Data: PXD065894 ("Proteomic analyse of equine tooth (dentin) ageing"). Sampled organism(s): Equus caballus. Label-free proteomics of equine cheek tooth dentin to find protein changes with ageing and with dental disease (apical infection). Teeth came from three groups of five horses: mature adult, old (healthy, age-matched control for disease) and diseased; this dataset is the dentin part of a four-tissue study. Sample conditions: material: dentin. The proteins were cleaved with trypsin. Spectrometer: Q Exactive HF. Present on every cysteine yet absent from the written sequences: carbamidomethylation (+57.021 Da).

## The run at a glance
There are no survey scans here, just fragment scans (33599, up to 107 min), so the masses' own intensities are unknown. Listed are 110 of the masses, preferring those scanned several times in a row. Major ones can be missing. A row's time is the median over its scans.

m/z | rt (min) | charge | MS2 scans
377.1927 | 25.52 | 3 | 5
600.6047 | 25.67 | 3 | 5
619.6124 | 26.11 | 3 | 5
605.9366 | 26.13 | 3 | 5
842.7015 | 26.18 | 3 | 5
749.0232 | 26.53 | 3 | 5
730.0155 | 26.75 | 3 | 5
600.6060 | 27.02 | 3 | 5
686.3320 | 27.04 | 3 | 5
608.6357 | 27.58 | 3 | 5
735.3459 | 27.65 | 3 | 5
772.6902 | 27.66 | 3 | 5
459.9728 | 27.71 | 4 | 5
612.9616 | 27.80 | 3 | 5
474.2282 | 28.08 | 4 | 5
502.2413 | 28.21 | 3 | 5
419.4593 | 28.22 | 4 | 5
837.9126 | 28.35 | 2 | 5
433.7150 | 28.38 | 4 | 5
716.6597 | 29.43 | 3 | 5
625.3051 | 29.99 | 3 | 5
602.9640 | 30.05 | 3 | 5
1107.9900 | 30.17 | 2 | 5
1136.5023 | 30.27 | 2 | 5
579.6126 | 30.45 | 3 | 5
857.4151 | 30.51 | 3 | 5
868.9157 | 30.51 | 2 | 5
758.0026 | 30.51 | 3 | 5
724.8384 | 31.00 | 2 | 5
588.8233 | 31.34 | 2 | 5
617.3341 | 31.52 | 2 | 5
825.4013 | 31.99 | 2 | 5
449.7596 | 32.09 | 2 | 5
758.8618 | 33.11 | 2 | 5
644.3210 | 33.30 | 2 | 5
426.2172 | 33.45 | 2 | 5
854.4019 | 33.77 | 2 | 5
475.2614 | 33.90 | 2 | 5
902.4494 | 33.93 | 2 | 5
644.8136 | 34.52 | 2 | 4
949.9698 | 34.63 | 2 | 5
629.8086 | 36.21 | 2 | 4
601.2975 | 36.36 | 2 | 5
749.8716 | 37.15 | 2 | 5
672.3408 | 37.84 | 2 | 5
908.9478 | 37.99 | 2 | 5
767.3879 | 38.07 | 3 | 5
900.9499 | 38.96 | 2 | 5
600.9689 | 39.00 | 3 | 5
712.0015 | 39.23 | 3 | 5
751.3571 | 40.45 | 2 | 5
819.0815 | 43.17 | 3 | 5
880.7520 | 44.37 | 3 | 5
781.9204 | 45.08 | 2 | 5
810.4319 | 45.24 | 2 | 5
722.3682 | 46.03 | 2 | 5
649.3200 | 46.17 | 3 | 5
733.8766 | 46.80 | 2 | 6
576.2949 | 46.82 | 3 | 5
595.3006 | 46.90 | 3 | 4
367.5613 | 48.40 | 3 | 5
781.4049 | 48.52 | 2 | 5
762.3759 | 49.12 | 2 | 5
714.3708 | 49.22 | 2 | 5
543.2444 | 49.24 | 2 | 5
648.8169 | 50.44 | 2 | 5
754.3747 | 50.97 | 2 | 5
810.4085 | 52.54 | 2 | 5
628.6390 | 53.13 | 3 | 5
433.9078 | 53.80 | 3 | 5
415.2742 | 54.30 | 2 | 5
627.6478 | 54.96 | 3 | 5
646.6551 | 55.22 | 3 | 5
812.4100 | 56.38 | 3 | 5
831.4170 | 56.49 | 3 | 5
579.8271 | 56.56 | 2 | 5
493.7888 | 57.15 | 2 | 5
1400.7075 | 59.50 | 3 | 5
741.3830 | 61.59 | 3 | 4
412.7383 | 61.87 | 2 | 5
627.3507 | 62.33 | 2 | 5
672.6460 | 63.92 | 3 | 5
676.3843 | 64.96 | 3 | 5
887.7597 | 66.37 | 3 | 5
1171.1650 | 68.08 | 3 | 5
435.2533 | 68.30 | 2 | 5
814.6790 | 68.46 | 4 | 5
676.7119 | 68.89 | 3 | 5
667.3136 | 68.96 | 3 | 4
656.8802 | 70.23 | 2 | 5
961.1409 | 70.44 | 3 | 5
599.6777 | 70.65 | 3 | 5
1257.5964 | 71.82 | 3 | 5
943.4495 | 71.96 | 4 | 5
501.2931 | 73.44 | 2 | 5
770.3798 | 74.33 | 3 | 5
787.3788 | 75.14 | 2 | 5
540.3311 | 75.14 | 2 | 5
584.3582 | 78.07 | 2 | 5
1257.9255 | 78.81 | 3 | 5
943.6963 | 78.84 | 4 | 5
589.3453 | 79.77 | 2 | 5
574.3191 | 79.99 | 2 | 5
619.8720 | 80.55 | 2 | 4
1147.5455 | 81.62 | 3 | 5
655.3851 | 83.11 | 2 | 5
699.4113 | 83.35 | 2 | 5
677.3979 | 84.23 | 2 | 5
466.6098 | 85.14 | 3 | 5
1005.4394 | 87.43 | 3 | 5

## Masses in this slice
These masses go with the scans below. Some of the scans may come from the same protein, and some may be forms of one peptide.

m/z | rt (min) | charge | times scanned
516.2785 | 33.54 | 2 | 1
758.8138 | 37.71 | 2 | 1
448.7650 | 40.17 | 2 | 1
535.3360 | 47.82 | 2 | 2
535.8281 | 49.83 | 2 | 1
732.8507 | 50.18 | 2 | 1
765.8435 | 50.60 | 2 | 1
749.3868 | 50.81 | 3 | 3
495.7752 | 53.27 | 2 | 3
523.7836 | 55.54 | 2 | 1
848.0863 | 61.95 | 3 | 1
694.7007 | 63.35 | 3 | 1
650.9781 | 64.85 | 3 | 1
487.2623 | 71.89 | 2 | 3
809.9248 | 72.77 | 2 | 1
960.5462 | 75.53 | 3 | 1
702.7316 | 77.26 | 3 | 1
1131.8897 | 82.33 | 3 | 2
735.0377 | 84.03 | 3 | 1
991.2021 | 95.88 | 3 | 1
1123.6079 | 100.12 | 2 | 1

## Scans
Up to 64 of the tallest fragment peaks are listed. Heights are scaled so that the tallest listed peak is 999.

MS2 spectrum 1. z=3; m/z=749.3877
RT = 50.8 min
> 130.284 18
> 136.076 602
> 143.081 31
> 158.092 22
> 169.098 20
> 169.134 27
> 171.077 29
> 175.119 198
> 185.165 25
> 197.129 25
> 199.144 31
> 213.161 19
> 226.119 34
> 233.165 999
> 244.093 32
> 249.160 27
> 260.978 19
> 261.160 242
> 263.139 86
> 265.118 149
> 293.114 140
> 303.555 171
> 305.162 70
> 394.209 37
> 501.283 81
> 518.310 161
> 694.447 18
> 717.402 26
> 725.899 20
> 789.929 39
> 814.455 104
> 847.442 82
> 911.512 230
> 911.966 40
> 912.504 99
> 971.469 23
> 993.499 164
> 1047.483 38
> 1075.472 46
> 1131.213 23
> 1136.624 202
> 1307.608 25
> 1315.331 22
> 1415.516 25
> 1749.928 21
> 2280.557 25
Suggested sequence: FLYEDQTGRPQPPAQPVFR (confidence 0.99)
From: Collagen alpha-2(XI) chain (COL11A2, A0A9L0SVZ6)
Explained peaks:
233.165 a2
136.076 Imm-Y
261.160 b2
911.512 y8
1136.624 y10
175.119 y1
993.499 y17++
518.310 y4
265.118 YE-CO internal
293.114 YE internal
814.455 y7
847.442 y15++
501.283 y4-NH3
305.162 y2-NH3
911.966 y16++
789.929 y14++
394.209 QPPA internal
226.119 PQ internal
244.093 DQ internal
169.134 PV-CO internal
717.402 y6
197.129 PV internal
158.092 y1-NH3
169.098 PA internal
725.899 y13++

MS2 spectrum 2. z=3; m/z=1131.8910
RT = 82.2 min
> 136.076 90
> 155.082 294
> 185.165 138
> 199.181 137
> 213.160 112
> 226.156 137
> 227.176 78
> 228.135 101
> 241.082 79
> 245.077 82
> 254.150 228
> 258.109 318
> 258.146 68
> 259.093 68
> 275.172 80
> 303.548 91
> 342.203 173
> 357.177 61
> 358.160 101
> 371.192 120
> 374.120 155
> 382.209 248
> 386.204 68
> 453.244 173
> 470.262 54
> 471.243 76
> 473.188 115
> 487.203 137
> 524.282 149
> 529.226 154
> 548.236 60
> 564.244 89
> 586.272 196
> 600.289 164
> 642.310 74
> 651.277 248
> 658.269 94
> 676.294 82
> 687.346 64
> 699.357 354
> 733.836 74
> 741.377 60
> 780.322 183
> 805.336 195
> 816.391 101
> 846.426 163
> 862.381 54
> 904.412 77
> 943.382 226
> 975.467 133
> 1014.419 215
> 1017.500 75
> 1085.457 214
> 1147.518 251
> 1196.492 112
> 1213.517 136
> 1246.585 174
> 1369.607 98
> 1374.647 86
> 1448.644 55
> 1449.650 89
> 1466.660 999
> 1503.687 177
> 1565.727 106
Suggested sequence: ILDEEVFEGDVQELVIVPGVQAAYESCEQK (confidence 0.99)
From: Collagen alpha-2(XI) chain (COL11A2, A0A9L0SVZ6)
Explained peaks:
1466.660 y13
699.357 b6
258.109 QE internal
155.082 PG internal
1147.518 b10
651.277 y5
382.209 PGVQ internal
254.150 VPG internal
943.382 y7
1014.419 y8
1085.457 y9
780.322 y6
1503.687 b13
1246.585 b11
453.244 PGVQA internal
342.203 b3
600.289 b5
846.426 b7
374.120 DEE internal
524.282 PGVQAA internal
185.165 LV-CO internal
199.181 a2
487.203 LDEE internal
1213.517 y10
975.467 b8
371.192 QEL internal
473.188 DEEV internal
213.160 LV internal
1196.492 y10-NH3
1565.727 y14
228.135 VQ internal
358.160 LDE internal
1369.607 y12
136.076 Imm-Y
1449.650 y13-H2O isotope
564.244 y4
1374.647 b12
245.077 DE internal
275.172 y2
241.082 EE-H2O internal
227.176 b2
471.243 b4
733.836 y13++
258.146 y2-NH3
386.204 y3-H2O
259.093 EE internal
357.177 VQE internal
1448.644 y13-H2O
470.262 VQEL internal

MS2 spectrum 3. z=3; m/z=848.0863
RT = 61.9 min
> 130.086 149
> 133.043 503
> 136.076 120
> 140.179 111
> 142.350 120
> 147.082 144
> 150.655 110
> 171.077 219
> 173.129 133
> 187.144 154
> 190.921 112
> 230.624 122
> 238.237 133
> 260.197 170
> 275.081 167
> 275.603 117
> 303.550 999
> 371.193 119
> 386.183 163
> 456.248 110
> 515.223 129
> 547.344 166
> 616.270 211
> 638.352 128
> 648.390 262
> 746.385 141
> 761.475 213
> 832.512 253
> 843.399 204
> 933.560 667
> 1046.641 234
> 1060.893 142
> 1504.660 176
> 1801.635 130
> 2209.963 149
Suggested sequence: TFHETLNCCGSSTLTALTTSVLK selected as M+1 (confidence 0.99)
From: CD81 molecule (CD81, F6Q9S8)
Explained peaks:
933.560 y9
133.043 Imm-C(cam)
648.390 y6
832.512 y8
1046.641 y10
761.475 y7
616.270 b5
843.399 b7
260.197 y2
547.344 y5
386.183 b3
130.086 y1-NH3
515.223 b4

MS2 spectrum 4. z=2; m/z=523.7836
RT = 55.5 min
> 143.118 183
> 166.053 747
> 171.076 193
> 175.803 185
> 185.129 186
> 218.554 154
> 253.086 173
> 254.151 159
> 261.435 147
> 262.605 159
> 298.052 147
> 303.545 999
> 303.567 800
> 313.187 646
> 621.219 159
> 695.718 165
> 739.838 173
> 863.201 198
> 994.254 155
Suggested sequence: IAQLPLTGSM(ox) (confidence 0.65); or other (confidence 0.35)
From: Serpin family F member 1 (SERPINF1, A0A9L0TIY3), if the peptide is right
Explained peaks:
166.053 y1
313.187 b3
185.129 b2
253.086 y2

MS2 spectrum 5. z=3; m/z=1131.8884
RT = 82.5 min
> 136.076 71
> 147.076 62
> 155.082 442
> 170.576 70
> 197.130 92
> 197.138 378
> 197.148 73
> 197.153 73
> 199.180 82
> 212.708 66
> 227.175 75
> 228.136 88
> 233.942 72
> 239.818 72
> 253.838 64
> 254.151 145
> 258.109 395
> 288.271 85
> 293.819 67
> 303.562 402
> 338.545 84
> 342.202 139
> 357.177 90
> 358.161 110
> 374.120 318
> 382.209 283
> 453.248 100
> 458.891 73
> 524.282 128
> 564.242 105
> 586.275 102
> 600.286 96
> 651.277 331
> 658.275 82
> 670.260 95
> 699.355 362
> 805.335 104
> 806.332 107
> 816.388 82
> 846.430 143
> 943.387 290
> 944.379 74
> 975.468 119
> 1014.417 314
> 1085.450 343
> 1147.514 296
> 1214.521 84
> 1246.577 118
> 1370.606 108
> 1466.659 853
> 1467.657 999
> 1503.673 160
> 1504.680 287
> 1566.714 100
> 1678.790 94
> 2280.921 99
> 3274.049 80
Same precursor as scan 2 and at about the same time. The peaks in common include that scan's b11, b13, y4, y5, y7, y8, y9 and y13.
Suggested sequence: ILDEEVFEGDVQELVIVPGVQAAYESCEQK (confidence 0.99)
From: Collagen alpha-2(XI) chain (COL11A2, A0A9L0SVZ6)
Explained peaks:
1467.657 y13 isotope
1466.659 y13
699.355 b6
1085.450 y9
651.277 y5
374.120 DEE internal
1014.417 y8
1147.514 b10
943.387 y7
1504.680 b13 isotope
382.209 PGVQ internal
1503.673 b13
254.151 VPG internal
846.430 b7
342.202 b3
524.282 PGVQAA internal
975.468 b8
1246.577 b11
358.161 LDE internal
564.242 y4
453.248 PGVQA internal
600.286 b5
1678.790 y15
357.177 VQE internal
199.180 a2
227.175 b2
136.076 Imm-Y

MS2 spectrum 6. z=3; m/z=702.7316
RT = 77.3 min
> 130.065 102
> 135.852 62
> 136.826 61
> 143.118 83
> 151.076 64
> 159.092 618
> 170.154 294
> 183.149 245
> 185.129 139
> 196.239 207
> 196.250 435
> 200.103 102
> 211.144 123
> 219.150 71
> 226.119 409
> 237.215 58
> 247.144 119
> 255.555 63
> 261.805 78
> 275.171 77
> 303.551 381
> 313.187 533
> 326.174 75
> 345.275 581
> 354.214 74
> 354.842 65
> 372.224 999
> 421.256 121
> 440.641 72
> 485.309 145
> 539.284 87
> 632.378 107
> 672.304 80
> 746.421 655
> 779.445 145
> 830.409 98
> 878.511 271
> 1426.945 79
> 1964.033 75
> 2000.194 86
Suggested sequence: IAQLPLTGSM(ox)SIVFFLPQK (confidence 0.90)
From: Serpin family F member 1 (SERPINF1, A0A9L0TIY3)
Explained peaks:
372.224 y3
313.187 b3
878.511 y7
779.445 y6
485.309 y4
185.129 b2
632.378 y5
275.171 y2
354.214 y3-H2O

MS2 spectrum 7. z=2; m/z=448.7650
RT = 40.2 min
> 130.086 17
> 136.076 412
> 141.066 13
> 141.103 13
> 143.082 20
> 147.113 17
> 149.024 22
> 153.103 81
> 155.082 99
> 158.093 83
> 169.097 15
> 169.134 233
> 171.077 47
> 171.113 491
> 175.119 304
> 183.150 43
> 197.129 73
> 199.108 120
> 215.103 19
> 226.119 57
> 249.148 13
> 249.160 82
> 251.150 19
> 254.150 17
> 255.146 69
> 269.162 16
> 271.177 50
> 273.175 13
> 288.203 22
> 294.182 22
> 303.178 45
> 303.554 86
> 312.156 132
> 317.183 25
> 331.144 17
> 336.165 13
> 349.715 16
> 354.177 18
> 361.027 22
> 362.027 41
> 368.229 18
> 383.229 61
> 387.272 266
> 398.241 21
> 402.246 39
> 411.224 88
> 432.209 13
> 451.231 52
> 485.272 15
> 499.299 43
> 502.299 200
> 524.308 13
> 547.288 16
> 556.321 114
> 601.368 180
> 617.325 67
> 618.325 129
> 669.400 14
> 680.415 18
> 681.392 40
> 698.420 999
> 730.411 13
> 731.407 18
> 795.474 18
Suggested sequence: TPPVDVLR (confidence 0.99)
From: Collagen alpha-2(XI) chain (COL11A2, A0A9L0SVZ6)
Explained peaks:
698.420 y6
171.113 a2
175.119 y1
387.272 y3
169.134 PV-CO internal
502.299 y4
601.368 y5
312.156 PVD internal
199.108 b2
411.224 PVDV internal
158.093 y1-NH3
197.129 PV internal
271.177 y2-NH3
681.392 y6-NH3
288.203 y2
294.182 PPV internal
398.241 y7++
215.103 VD internal
680.415 y6-H2O
795.474 y7
349.715 y6++
485.272 y4-NH3
524.308 PVDVL internal

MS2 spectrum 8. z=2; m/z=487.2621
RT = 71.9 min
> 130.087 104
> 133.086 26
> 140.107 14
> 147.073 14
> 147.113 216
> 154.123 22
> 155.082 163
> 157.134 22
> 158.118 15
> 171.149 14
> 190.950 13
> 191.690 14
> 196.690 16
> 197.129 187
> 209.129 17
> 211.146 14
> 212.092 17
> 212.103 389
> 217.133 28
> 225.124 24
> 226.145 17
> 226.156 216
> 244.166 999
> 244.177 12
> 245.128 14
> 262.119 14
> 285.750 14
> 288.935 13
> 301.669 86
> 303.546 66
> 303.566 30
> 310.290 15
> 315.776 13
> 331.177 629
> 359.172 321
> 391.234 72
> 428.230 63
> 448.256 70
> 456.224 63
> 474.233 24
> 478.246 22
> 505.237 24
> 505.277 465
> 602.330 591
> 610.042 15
Suggested sequence: (pyro)-QLFPGGFPK (confidence 0.99)
From: Collagen alpha-2(XI) chain (COL11A2, A0A9L0SVZ6)
Explained peaks:
244.166 y2
602.330 y6
505.277 y5
212.103 PGG internal
359.172 FPGG internal
226.156 y2-H2O
147.113 y1
197.129 a2
155.082 PG internal
130.087 y1-NH3
301.669 y6++
391.234 y3
448.256 y4
456.224 PGGFP internal
217.133 FP-CO internal
225.124 b2
262.119 GGF internal
245.128 FP internal

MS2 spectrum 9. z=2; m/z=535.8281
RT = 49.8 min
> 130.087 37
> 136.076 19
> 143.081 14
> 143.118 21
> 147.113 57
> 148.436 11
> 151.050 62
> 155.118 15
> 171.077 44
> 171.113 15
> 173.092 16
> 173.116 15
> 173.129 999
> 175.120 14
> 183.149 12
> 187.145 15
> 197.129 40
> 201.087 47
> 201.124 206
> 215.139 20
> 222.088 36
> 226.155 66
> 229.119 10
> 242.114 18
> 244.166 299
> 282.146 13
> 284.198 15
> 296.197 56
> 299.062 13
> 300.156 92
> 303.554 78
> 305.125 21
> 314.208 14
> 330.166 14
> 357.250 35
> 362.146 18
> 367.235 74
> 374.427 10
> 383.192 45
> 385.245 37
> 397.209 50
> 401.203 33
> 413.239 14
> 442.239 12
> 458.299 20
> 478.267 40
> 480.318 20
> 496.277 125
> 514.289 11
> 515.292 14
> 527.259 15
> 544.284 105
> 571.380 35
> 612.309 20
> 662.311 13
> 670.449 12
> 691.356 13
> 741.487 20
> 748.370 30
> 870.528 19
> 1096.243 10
Suggested sequence: TVQ(deam)AVLTIPK (confidence 0.99)
From: Serpin family F member 1 (SERPINF1, A0A9L0TIY3)
Explained peaks:
173.129 a2
244.166 y2
201.124 b2
300.156 VQ(deam)A internal
226.155 y2-H2O
147.113 y1
296.197 VLT-H2O internal
201.087 Q(deam)A internal
383.192 b4-H2O
197.129 LT-H2O internal
130.087 y1-NH3
385.245 AVLT internal
357.250 y3
571.380 y5
401.203 b4
143.118 AV-CO internal
458.299 y4
741.487 y7
215.139 LT internal
870.528 y8
173.092 Q(deam)A-CO internal
187.145 LT-CO internal
171.113 AV internal
284.198 AVL internal
413.239 Q(deam)AVL internal
314.208 VLT internal
330.166 b3
670.449 y6
229.119 VQ(deam) internal

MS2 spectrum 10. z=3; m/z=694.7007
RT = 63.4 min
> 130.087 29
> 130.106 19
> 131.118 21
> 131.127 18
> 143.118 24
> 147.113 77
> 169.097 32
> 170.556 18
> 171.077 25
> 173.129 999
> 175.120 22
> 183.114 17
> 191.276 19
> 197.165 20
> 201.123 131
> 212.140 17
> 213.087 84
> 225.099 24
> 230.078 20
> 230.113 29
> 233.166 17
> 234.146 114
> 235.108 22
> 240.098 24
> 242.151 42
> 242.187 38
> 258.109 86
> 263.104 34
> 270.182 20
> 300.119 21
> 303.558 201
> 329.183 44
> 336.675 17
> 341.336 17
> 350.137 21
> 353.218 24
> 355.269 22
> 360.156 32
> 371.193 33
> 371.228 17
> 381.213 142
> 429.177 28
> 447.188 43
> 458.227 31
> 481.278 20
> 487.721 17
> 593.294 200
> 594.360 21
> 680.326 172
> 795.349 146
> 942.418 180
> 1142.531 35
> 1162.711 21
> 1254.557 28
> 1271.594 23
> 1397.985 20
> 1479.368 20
Suggested sequence: SLQEIKLQSLFDSPDFSK (confidence 0.99)
From: Serpin family F member 1 (SERPINF1, A0A9L0TIY3)
Explained peaks:
173.129 a2
593.294 y5
942.418 y8
680.326 y6
795.349 y7
381.213 y3
201.123 b2
234.146 y2
258.109 QE internal
213.087 PD internal
147.113 y1
329.183 b3
447.188 FDSP internal
242.151 LQ internal
242.187 IK internal
1142.531 y10
263.104 FD internal
371.193 LQE internal
360.156 PDF internal
458.227 b4
130.087 y1-NH3
230.113 QE-CO internal
353.218 EIK-H2O internal
240.098 QE-H2O internal
355.269 IKL internal
235.108 FS internal
350.137 FDS internal
300.119 DSP internal
371.228 EIK internal
183.114 b2-H2O

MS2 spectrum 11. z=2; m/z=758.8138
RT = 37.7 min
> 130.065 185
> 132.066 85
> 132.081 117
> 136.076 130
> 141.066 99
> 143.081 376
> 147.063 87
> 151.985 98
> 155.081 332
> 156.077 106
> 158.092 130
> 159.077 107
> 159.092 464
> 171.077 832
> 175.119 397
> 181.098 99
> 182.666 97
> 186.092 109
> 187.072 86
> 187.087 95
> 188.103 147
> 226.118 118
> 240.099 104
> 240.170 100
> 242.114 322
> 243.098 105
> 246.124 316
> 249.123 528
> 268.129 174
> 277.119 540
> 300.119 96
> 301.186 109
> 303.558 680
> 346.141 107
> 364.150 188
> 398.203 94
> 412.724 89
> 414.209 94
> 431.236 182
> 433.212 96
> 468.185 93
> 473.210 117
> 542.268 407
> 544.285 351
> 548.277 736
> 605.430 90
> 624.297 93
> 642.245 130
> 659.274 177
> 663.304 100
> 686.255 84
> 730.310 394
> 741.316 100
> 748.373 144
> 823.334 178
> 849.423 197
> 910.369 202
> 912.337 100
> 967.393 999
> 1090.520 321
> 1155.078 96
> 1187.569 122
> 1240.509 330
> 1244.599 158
Suggested sequence: FESWGSCDGGTGTR (confidence 0.99)
From: Midkine (MDK, A0A3Q2GV19)
Explained peaks:
967.393 y10
548.277 y6
277.119 b2
249.123 a2
159.092 Imm-W
175.119 y1
1240.509 y12
910.369 y9
364.150 b3
823.334 y8
158.092 y1-NH3
346.141 b3-H2O
663.304 y7

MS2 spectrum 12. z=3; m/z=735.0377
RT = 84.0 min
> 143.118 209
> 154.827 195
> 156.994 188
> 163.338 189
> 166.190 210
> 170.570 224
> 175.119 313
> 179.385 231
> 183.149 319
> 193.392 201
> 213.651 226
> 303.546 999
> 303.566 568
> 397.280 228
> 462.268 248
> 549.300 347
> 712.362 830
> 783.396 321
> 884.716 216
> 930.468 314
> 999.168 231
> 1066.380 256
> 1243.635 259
Suggested sequence: AEPLYELVTAADFAYSSTVR (confidence 0.90)
From: Complement component C8 beta chain (C8B, A0A3Q2LBD1)
Explained peaks:
712.362 y6
549.300 y5
783.396 y7
930.468 y8
175.119 y1
462.268 y4

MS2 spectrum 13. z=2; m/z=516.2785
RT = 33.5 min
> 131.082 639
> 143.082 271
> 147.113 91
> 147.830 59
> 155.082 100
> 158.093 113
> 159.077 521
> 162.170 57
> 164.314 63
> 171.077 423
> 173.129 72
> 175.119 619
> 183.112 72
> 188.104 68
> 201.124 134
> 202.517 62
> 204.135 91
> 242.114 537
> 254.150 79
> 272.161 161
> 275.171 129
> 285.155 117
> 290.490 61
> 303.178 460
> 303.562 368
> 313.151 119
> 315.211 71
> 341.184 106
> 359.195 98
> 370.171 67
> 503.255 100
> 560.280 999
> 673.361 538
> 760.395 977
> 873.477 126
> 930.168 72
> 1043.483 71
Suggested sequence: SALSLGAEQR (confidence 0.99)
From: Serpin family F member 1 (SERPINF1, A0A9L0TIY3)
Explained peaks:
560.280 y5
760.395 y7
131.082 a2
175.119 y1
673.361 y6
159.077 b2
303.178 y2
272.161 b3
201.124 LS internal
873.477 y8
158.093 y1-NH3
341.184 b4-H2O
503.255 y4
359.195 b4
254.150 b3-H2O
183.112 LS-H2O internal
173.129 LS-CO internal

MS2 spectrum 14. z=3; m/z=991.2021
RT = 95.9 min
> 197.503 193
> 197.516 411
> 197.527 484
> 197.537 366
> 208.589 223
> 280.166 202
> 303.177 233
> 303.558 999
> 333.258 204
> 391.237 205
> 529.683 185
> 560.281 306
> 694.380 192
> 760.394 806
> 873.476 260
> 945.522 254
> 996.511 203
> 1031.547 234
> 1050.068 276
Compared with scan 13, this peptide measures about 1940.04 Da heavier. The peaks in common include that scan's y2, y5, y7 and y8.
Suggested sequence: SSMSPTANVLLSPLSVATALSALSLGAEQR (confidence 0.60); or other (confidence 0.40)
From: Serpin family F member 1 (SERPINF1, A0A9L0TIY3), if the peptide is right
Explained peaks:
760.394 y7
560.281 y5
873.476 y8
1031.547 y10
303.177 y2
694.380 y14++

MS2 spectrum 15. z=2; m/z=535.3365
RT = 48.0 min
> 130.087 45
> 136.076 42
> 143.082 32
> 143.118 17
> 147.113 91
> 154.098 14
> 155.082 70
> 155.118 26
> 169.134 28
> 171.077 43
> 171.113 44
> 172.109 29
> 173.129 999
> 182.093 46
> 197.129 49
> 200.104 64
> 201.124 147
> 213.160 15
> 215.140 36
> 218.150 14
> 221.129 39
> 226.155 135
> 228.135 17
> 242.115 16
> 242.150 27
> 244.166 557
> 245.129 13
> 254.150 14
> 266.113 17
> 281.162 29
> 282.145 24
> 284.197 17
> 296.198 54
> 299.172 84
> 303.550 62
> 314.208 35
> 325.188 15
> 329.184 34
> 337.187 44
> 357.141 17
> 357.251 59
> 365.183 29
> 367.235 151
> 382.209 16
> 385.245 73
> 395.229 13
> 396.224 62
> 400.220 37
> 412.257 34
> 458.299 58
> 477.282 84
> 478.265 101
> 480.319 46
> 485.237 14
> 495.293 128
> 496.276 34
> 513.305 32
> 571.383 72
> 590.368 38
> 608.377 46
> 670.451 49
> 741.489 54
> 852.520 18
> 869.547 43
Against scan 9, the neutral mass is about 0.98 Da lighter. Shared peaks include scan 9's b2, y1, y2, y3, y4, y5, y6 and y7. Moved by the same mass: scan 9's b3 to 329.184, b4 to 400.220, y8 to 869.547.
Suggested sequence: TVQAVLTIPK (confidence 0.99)
From: Serpin family F member 1 (SERPINF1, A0A9L0TIY3)
Explained peaks:
173.129 a2
244.166 y2
201.124 b2
226.155 y2-H2O
147.113 y1
299.172 VQA internal
385.245 AVLT internal
571.383 y5
200.104 QA internal
357.251 y3
458.299 y4
296.198 VLT-H2O internal
741.489 y7
670.451 y6
197.129 LT-H2O internal
130.087 y1-NH3
171.113 AV internal
869.547 y8
400.220 b4
215.140 LT internal
314.208 VLT internal
412.257 QAVL internal
329.184 b3
172.109 QA-CO internal
852.520 y8-NH3
143.118 AV-CO internal
228.135 VQ internal
284.197 AVL internal
382.209 b4-H2O
213.160 VL internal

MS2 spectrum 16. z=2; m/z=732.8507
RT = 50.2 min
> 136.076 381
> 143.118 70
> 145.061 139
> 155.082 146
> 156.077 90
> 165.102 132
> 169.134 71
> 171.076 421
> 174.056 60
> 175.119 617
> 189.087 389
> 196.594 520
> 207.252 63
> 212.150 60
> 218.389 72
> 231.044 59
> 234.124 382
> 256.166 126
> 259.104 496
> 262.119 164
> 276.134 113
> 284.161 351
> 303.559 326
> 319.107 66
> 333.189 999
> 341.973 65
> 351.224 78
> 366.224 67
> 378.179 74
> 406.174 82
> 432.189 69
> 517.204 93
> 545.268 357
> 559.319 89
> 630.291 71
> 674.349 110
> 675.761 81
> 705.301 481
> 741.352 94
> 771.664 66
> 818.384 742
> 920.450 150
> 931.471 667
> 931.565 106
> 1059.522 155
Suggested sequence: SGNFQLLCPDGTR (confidence 0.99)
From: Transferrin (O97966)
Explained peaks:
333.189 y3
818.384 y7
931.471 y8
175.119 y1
259.104 b3
705.301 y6
234.124 NF-CO internal
545.268 y5
262.119 NF internal
1059.522 y9
145.061 b2
276.134 FQ internal
517.204 b5-NH3
406.174 b4
378.179 a4
630.291 b6-NH3

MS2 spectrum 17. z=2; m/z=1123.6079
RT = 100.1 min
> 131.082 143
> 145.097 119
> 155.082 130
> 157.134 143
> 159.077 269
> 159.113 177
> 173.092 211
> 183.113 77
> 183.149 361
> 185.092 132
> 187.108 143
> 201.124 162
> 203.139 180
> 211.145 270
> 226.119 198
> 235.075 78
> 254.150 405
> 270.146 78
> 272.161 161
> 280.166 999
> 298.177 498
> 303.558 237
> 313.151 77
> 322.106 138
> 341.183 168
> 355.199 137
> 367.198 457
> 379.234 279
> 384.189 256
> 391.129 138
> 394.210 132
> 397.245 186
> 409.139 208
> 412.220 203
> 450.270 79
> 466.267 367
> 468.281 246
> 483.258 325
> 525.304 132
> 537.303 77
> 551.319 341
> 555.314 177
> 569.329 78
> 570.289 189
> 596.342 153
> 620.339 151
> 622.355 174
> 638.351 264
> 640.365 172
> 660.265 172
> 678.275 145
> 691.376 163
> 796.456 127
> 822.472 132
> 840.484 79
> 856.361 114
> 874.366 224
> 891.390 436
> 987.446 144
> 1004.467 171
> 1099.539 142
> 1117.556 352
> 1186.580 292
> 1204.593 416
Suggested sequence: SSM(ox)SPTANVLLSPLSVATALSAL (confidence 0.90)
From: Serpin family F member 1 (SERPINF1, A0A9L0TIY3)
Explained peaks:
280.166 LSP-H2O internal
298.177 LSP internal
891.390 b9
1204.593 b12
1117.556 b11
483.258 PTANV internal
1186.580 b12-H2O
384.189 PTAN internal
468.281 PLSVA internal
874.366 b9-NH3
409.139 b4
397.245 PLSV internal
203.139 y2
660.265 b7-H2O
1004.467 b10
272.161 y3-H2O
596.342 PTANVL internal
678.275 b7
987.446 b10-NH3
1099.539 b11-H2O
322.106 b3
391.129 b4-H2O
270.146 PTA internal
569.329 PLSVAT internal

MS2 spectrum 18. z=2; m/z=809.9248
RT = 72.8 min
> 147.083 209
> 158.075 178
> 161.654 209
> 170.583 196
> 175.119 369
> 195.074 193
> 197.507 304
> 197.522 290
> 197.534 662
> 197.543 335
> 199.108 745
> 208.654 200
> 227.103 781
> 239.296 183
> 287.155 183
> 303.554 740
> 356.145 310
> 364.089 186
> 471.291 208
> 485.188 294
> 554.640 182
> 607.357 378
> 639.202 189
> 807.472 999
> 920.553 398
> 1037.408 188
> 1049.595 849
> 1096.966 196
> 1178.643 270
Suggested sequence: VDPEEELSLTFALR (confidence 0.90)
From: Tripeptidyl-peptidase 1 (TPP1, F6TJX5)
Explained peaks:
807.472 y7
1049.595 y9
920.553 y8
607.357 y5
175.119 y1
356.145 PEE internal
485.188 PEEE internal
1178.643 y10

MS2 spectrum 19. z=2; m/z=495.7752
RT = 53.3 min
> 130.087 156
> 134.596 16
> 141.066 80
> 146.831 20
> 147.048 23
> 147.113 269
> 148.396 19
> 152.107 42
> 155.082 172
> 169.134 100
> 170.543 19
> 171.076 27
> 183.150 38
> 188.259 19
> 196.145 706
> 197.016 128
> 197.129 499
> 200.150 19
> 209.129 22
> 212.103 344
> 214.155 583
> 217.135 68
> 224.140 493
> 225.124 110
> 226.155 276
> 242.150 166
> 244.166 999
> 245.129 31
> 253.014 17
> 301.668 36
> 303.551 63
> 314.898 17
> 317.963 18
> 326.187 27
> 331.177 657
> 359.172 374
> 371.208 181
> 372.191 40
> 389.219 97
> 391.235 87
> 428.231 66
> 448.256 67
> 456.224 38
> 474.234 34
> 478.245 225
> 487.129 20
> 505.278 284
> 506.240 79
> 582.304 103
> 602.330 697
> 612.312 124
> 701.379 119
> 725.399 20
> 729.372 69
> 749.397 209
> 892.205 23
Compared with scan 8, this peptide measures about 17.03 Da heavier. Shared peaks include that scan's y1, y2, y3, y4, y5, y6 and y6++. Shifted by that mass: scan 8's b2 to 242.150.
Suggested sequence: QLFPGGFPK (confidence 0.99)
From: Collagen alpha-2(XI) chain (COL11A2, A0A9L0SVZ6)
Explained peaks:
244.166 y2
602.330 y6
214.155 a2
224.140 b2-H2O
359.172 FPGG internal
212.103 PGG internal
505.278 y5
226.155 y2-H2O
147.113 y1
749.397 y7
371.208 b3-H2O
155.082 PG internal
242.150 b2
130.087 y1-NH3
225.124 b2-NH3
582.304 b6-H2O
389.219 b3
391.235 y3
729.372 b7-H2O
217.135 FP-CO internal
448.256 y4
372.191 b3-NH3
456.224 PGGFP internal
301.668 y6++
245.129 FP internal

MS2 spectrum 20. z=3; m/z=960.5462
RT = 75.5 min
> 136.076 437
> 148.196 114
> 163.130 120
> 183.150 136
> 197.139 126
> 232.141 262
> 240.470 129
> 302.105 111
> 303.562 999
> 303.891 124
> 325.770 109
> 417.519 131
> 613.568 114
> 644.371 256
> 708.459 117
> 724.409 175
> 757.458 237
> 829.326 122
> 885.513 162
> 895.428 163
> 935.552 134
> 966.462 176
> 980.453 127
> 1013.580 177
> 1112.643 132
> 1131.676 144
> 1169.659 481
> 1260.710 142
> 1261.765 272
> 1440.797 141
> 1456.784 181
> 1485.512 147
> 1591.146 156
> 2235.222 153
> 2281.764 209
Suggested sequence: TRPGLQAPLLTLYSAQGVQQLGLELGR (confidence 0.90)
From: Collagen alpha-2(XI) chain (COL11A2, A0A9L0SVZ6)
Explained peaks:
1169.659 y11
136.076 Imm-Y
1261.765 b12
232.141 y2
644.371 y6
757.458 y7
1013.580 y9
724.409 b7
885.513 y8
1112.643 y10

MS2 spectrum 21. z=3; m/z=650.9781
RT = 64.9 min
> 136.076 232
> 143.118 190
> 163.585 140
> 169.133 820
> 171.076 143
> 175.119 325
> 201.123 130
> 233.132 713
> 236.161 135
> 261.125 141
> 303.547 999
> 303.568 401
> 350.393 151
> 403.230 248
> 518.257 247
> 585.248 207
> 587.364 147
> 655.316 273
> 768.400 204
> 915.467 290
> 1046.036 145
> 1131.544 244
Suggested sequence: M(ox)IEESLTSEFLHDIDR (confidence 0.99)
From: Serpin family F member 1 (SERPINF1, A0A9L0TIY3)
Explained peaks:
233.132 a2
175.119 y1
915.467 y7
655.316 y5
403.230 y3
518.257 y4
1131.544 y9
768.400 y6
261.125 b2
201.123 SL internal

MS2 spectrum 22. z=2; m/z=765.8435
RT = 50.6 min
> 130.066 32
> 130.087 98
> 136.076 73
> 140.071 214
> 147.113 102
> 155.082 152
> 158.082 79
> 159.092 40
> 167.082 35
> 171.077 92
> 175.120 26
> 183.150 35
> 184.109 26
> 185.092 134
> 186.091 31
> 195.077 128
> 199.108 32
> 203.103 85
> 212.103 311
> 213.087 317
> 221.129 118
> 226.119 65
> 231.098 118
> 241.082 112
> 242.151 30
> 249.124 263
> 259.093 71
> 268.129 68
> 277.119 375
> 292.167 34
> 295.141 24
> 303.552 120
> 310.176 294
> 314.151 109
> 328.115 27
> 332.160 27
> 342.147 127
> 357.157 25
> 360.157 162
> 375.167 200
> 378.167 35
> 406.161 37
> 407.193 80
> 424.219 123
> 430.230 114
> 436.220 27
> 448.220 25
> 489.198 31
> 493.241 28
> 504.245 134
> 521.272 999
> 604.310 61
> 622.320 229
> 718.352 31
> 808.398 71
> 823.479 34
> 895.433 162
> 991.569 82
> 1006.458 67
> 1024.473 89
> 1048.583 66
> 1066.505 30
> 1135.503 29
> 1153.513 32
Suggested sequence: ETFEESWTPNYK (confidence 0.99)
From: Collagen triple helix repeat containing 1 (CTHRC1, A0A9L0RUN0)
Explained peaks:
521.272 y4
277.119 FE internal
213.087 b2-H2O
212.103 PN internal
310.176 y2
249.124 TF internal
622.320 y5
375.167 SWT internal
360.157 b3-H2O
895.433 y7
504.245 y4-NH3
424.219 y3
221.129 TF-CO internal
231.098 b2
241.082 EE-H2O internal
147.113 y1
130.087 y1-NH3
1024.473 y8
203.103 a2
407.193 y3-NH3
136.076 Imm-Y
808.398 y6
259.093 EE internal
1006.458 y8-H2O
604.310 y5-H2O
159.092 Imm-W
406.161 FEE internal
378.167 b3
292.167 y2-H2O
199.108 TP internal
1153.513 y9
489.198 b4-H2O
1135.503 y9-H2O
184.109 PN-CO internal
357.157 SWT-H2O internal
448.220 y7++

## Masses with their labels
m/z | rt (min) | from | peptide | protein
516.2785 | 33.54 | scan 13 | SALSLGAEQR | SERPINF1
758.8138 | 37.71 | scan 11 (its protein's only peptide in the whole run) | FESWGSCDGGTGTR | MDK (rests on one peptide)
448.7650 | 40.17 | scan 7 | TPPVDVLR | COL11A2
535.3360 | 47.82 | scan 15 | TVQAVLTIPK | SERPINF1
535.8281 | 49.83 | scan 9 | TVQ(deam)AVLTIPK | SERPINF1
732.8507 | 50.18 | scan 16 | SGNFQLLCPDGTR | Transferrin (O97966)
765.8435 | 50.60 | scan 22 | ETFEESWTPNYK | CTHRC1
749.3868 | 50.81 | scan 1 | FLYEDQTGRPQPPAQPVFR | COL11A2
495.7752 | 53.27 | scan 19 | QLFPGGFPK | COL11A2
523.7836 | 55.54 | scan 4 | IAQLPLTGSM(ox) (uncertain) | SERPINF1, if the peptide is right
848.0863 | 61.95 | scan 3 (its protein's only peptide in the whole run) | TFHETLNCCGSSTLTALTTSVLK selected as M+1 | CD81 (rests on one peptide)
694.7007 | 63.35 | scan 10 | SLQEIKLQSLFDSPDFSK | SERPINF1
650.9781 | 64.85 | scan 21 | M(ox)IEESLTSEFLHDIDR | SERPINF1
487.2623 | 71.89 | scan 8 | (pyro)-QLFPGGFPK | COL11A2
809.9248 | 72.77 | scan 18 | VDPEEELSLTFALR | TPP1
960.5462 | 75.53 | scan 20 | TRPGLQAPLLTLYSAQGVQQLGLELGR | COL11A2
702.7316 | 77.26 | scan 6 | IAQLPLTGSM(ox)SIVFFLPQK | SERPINF1
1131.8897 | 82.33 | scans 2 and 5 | ILDEEVFEGDVQELVIVPGVQAAYESCEQK | COL11A2
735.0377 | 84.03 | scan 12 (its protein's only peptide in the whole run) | AEPLYELVTAADFAYSSTVR | C8B (rests on one peptide)
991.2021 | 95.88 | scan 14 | SSMSPTANVLLSPLSVATALSALSLGAEQR (uncertain) | SERPINF1, if the peptide is right
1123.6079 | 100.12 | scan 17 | SSM(ox)SPTANVLLSPLSVATALSAL | SERPINF1

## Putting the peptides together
- Scans 1, 2, 5, 7, 8, 19 and 20: 5 peptides of Collagen alpha-2(XI) chain (COL11A2, A0A9L0SVZ6). These scans cover residues 29-36, 74-82, 92-118, 122-140 and 195-224 of its 1794 residues.
- Scans 6, 9, 10, 13, 15, 17 and 21: 6 peptides of Serpin family F member 1 (SERPINF1, A0A9L0TIY3). These scans cover residues 79-108, 272-290, 297-312, 316-325 and 337-354 of its 426 residues. Scans 4 and 14 may belong here too.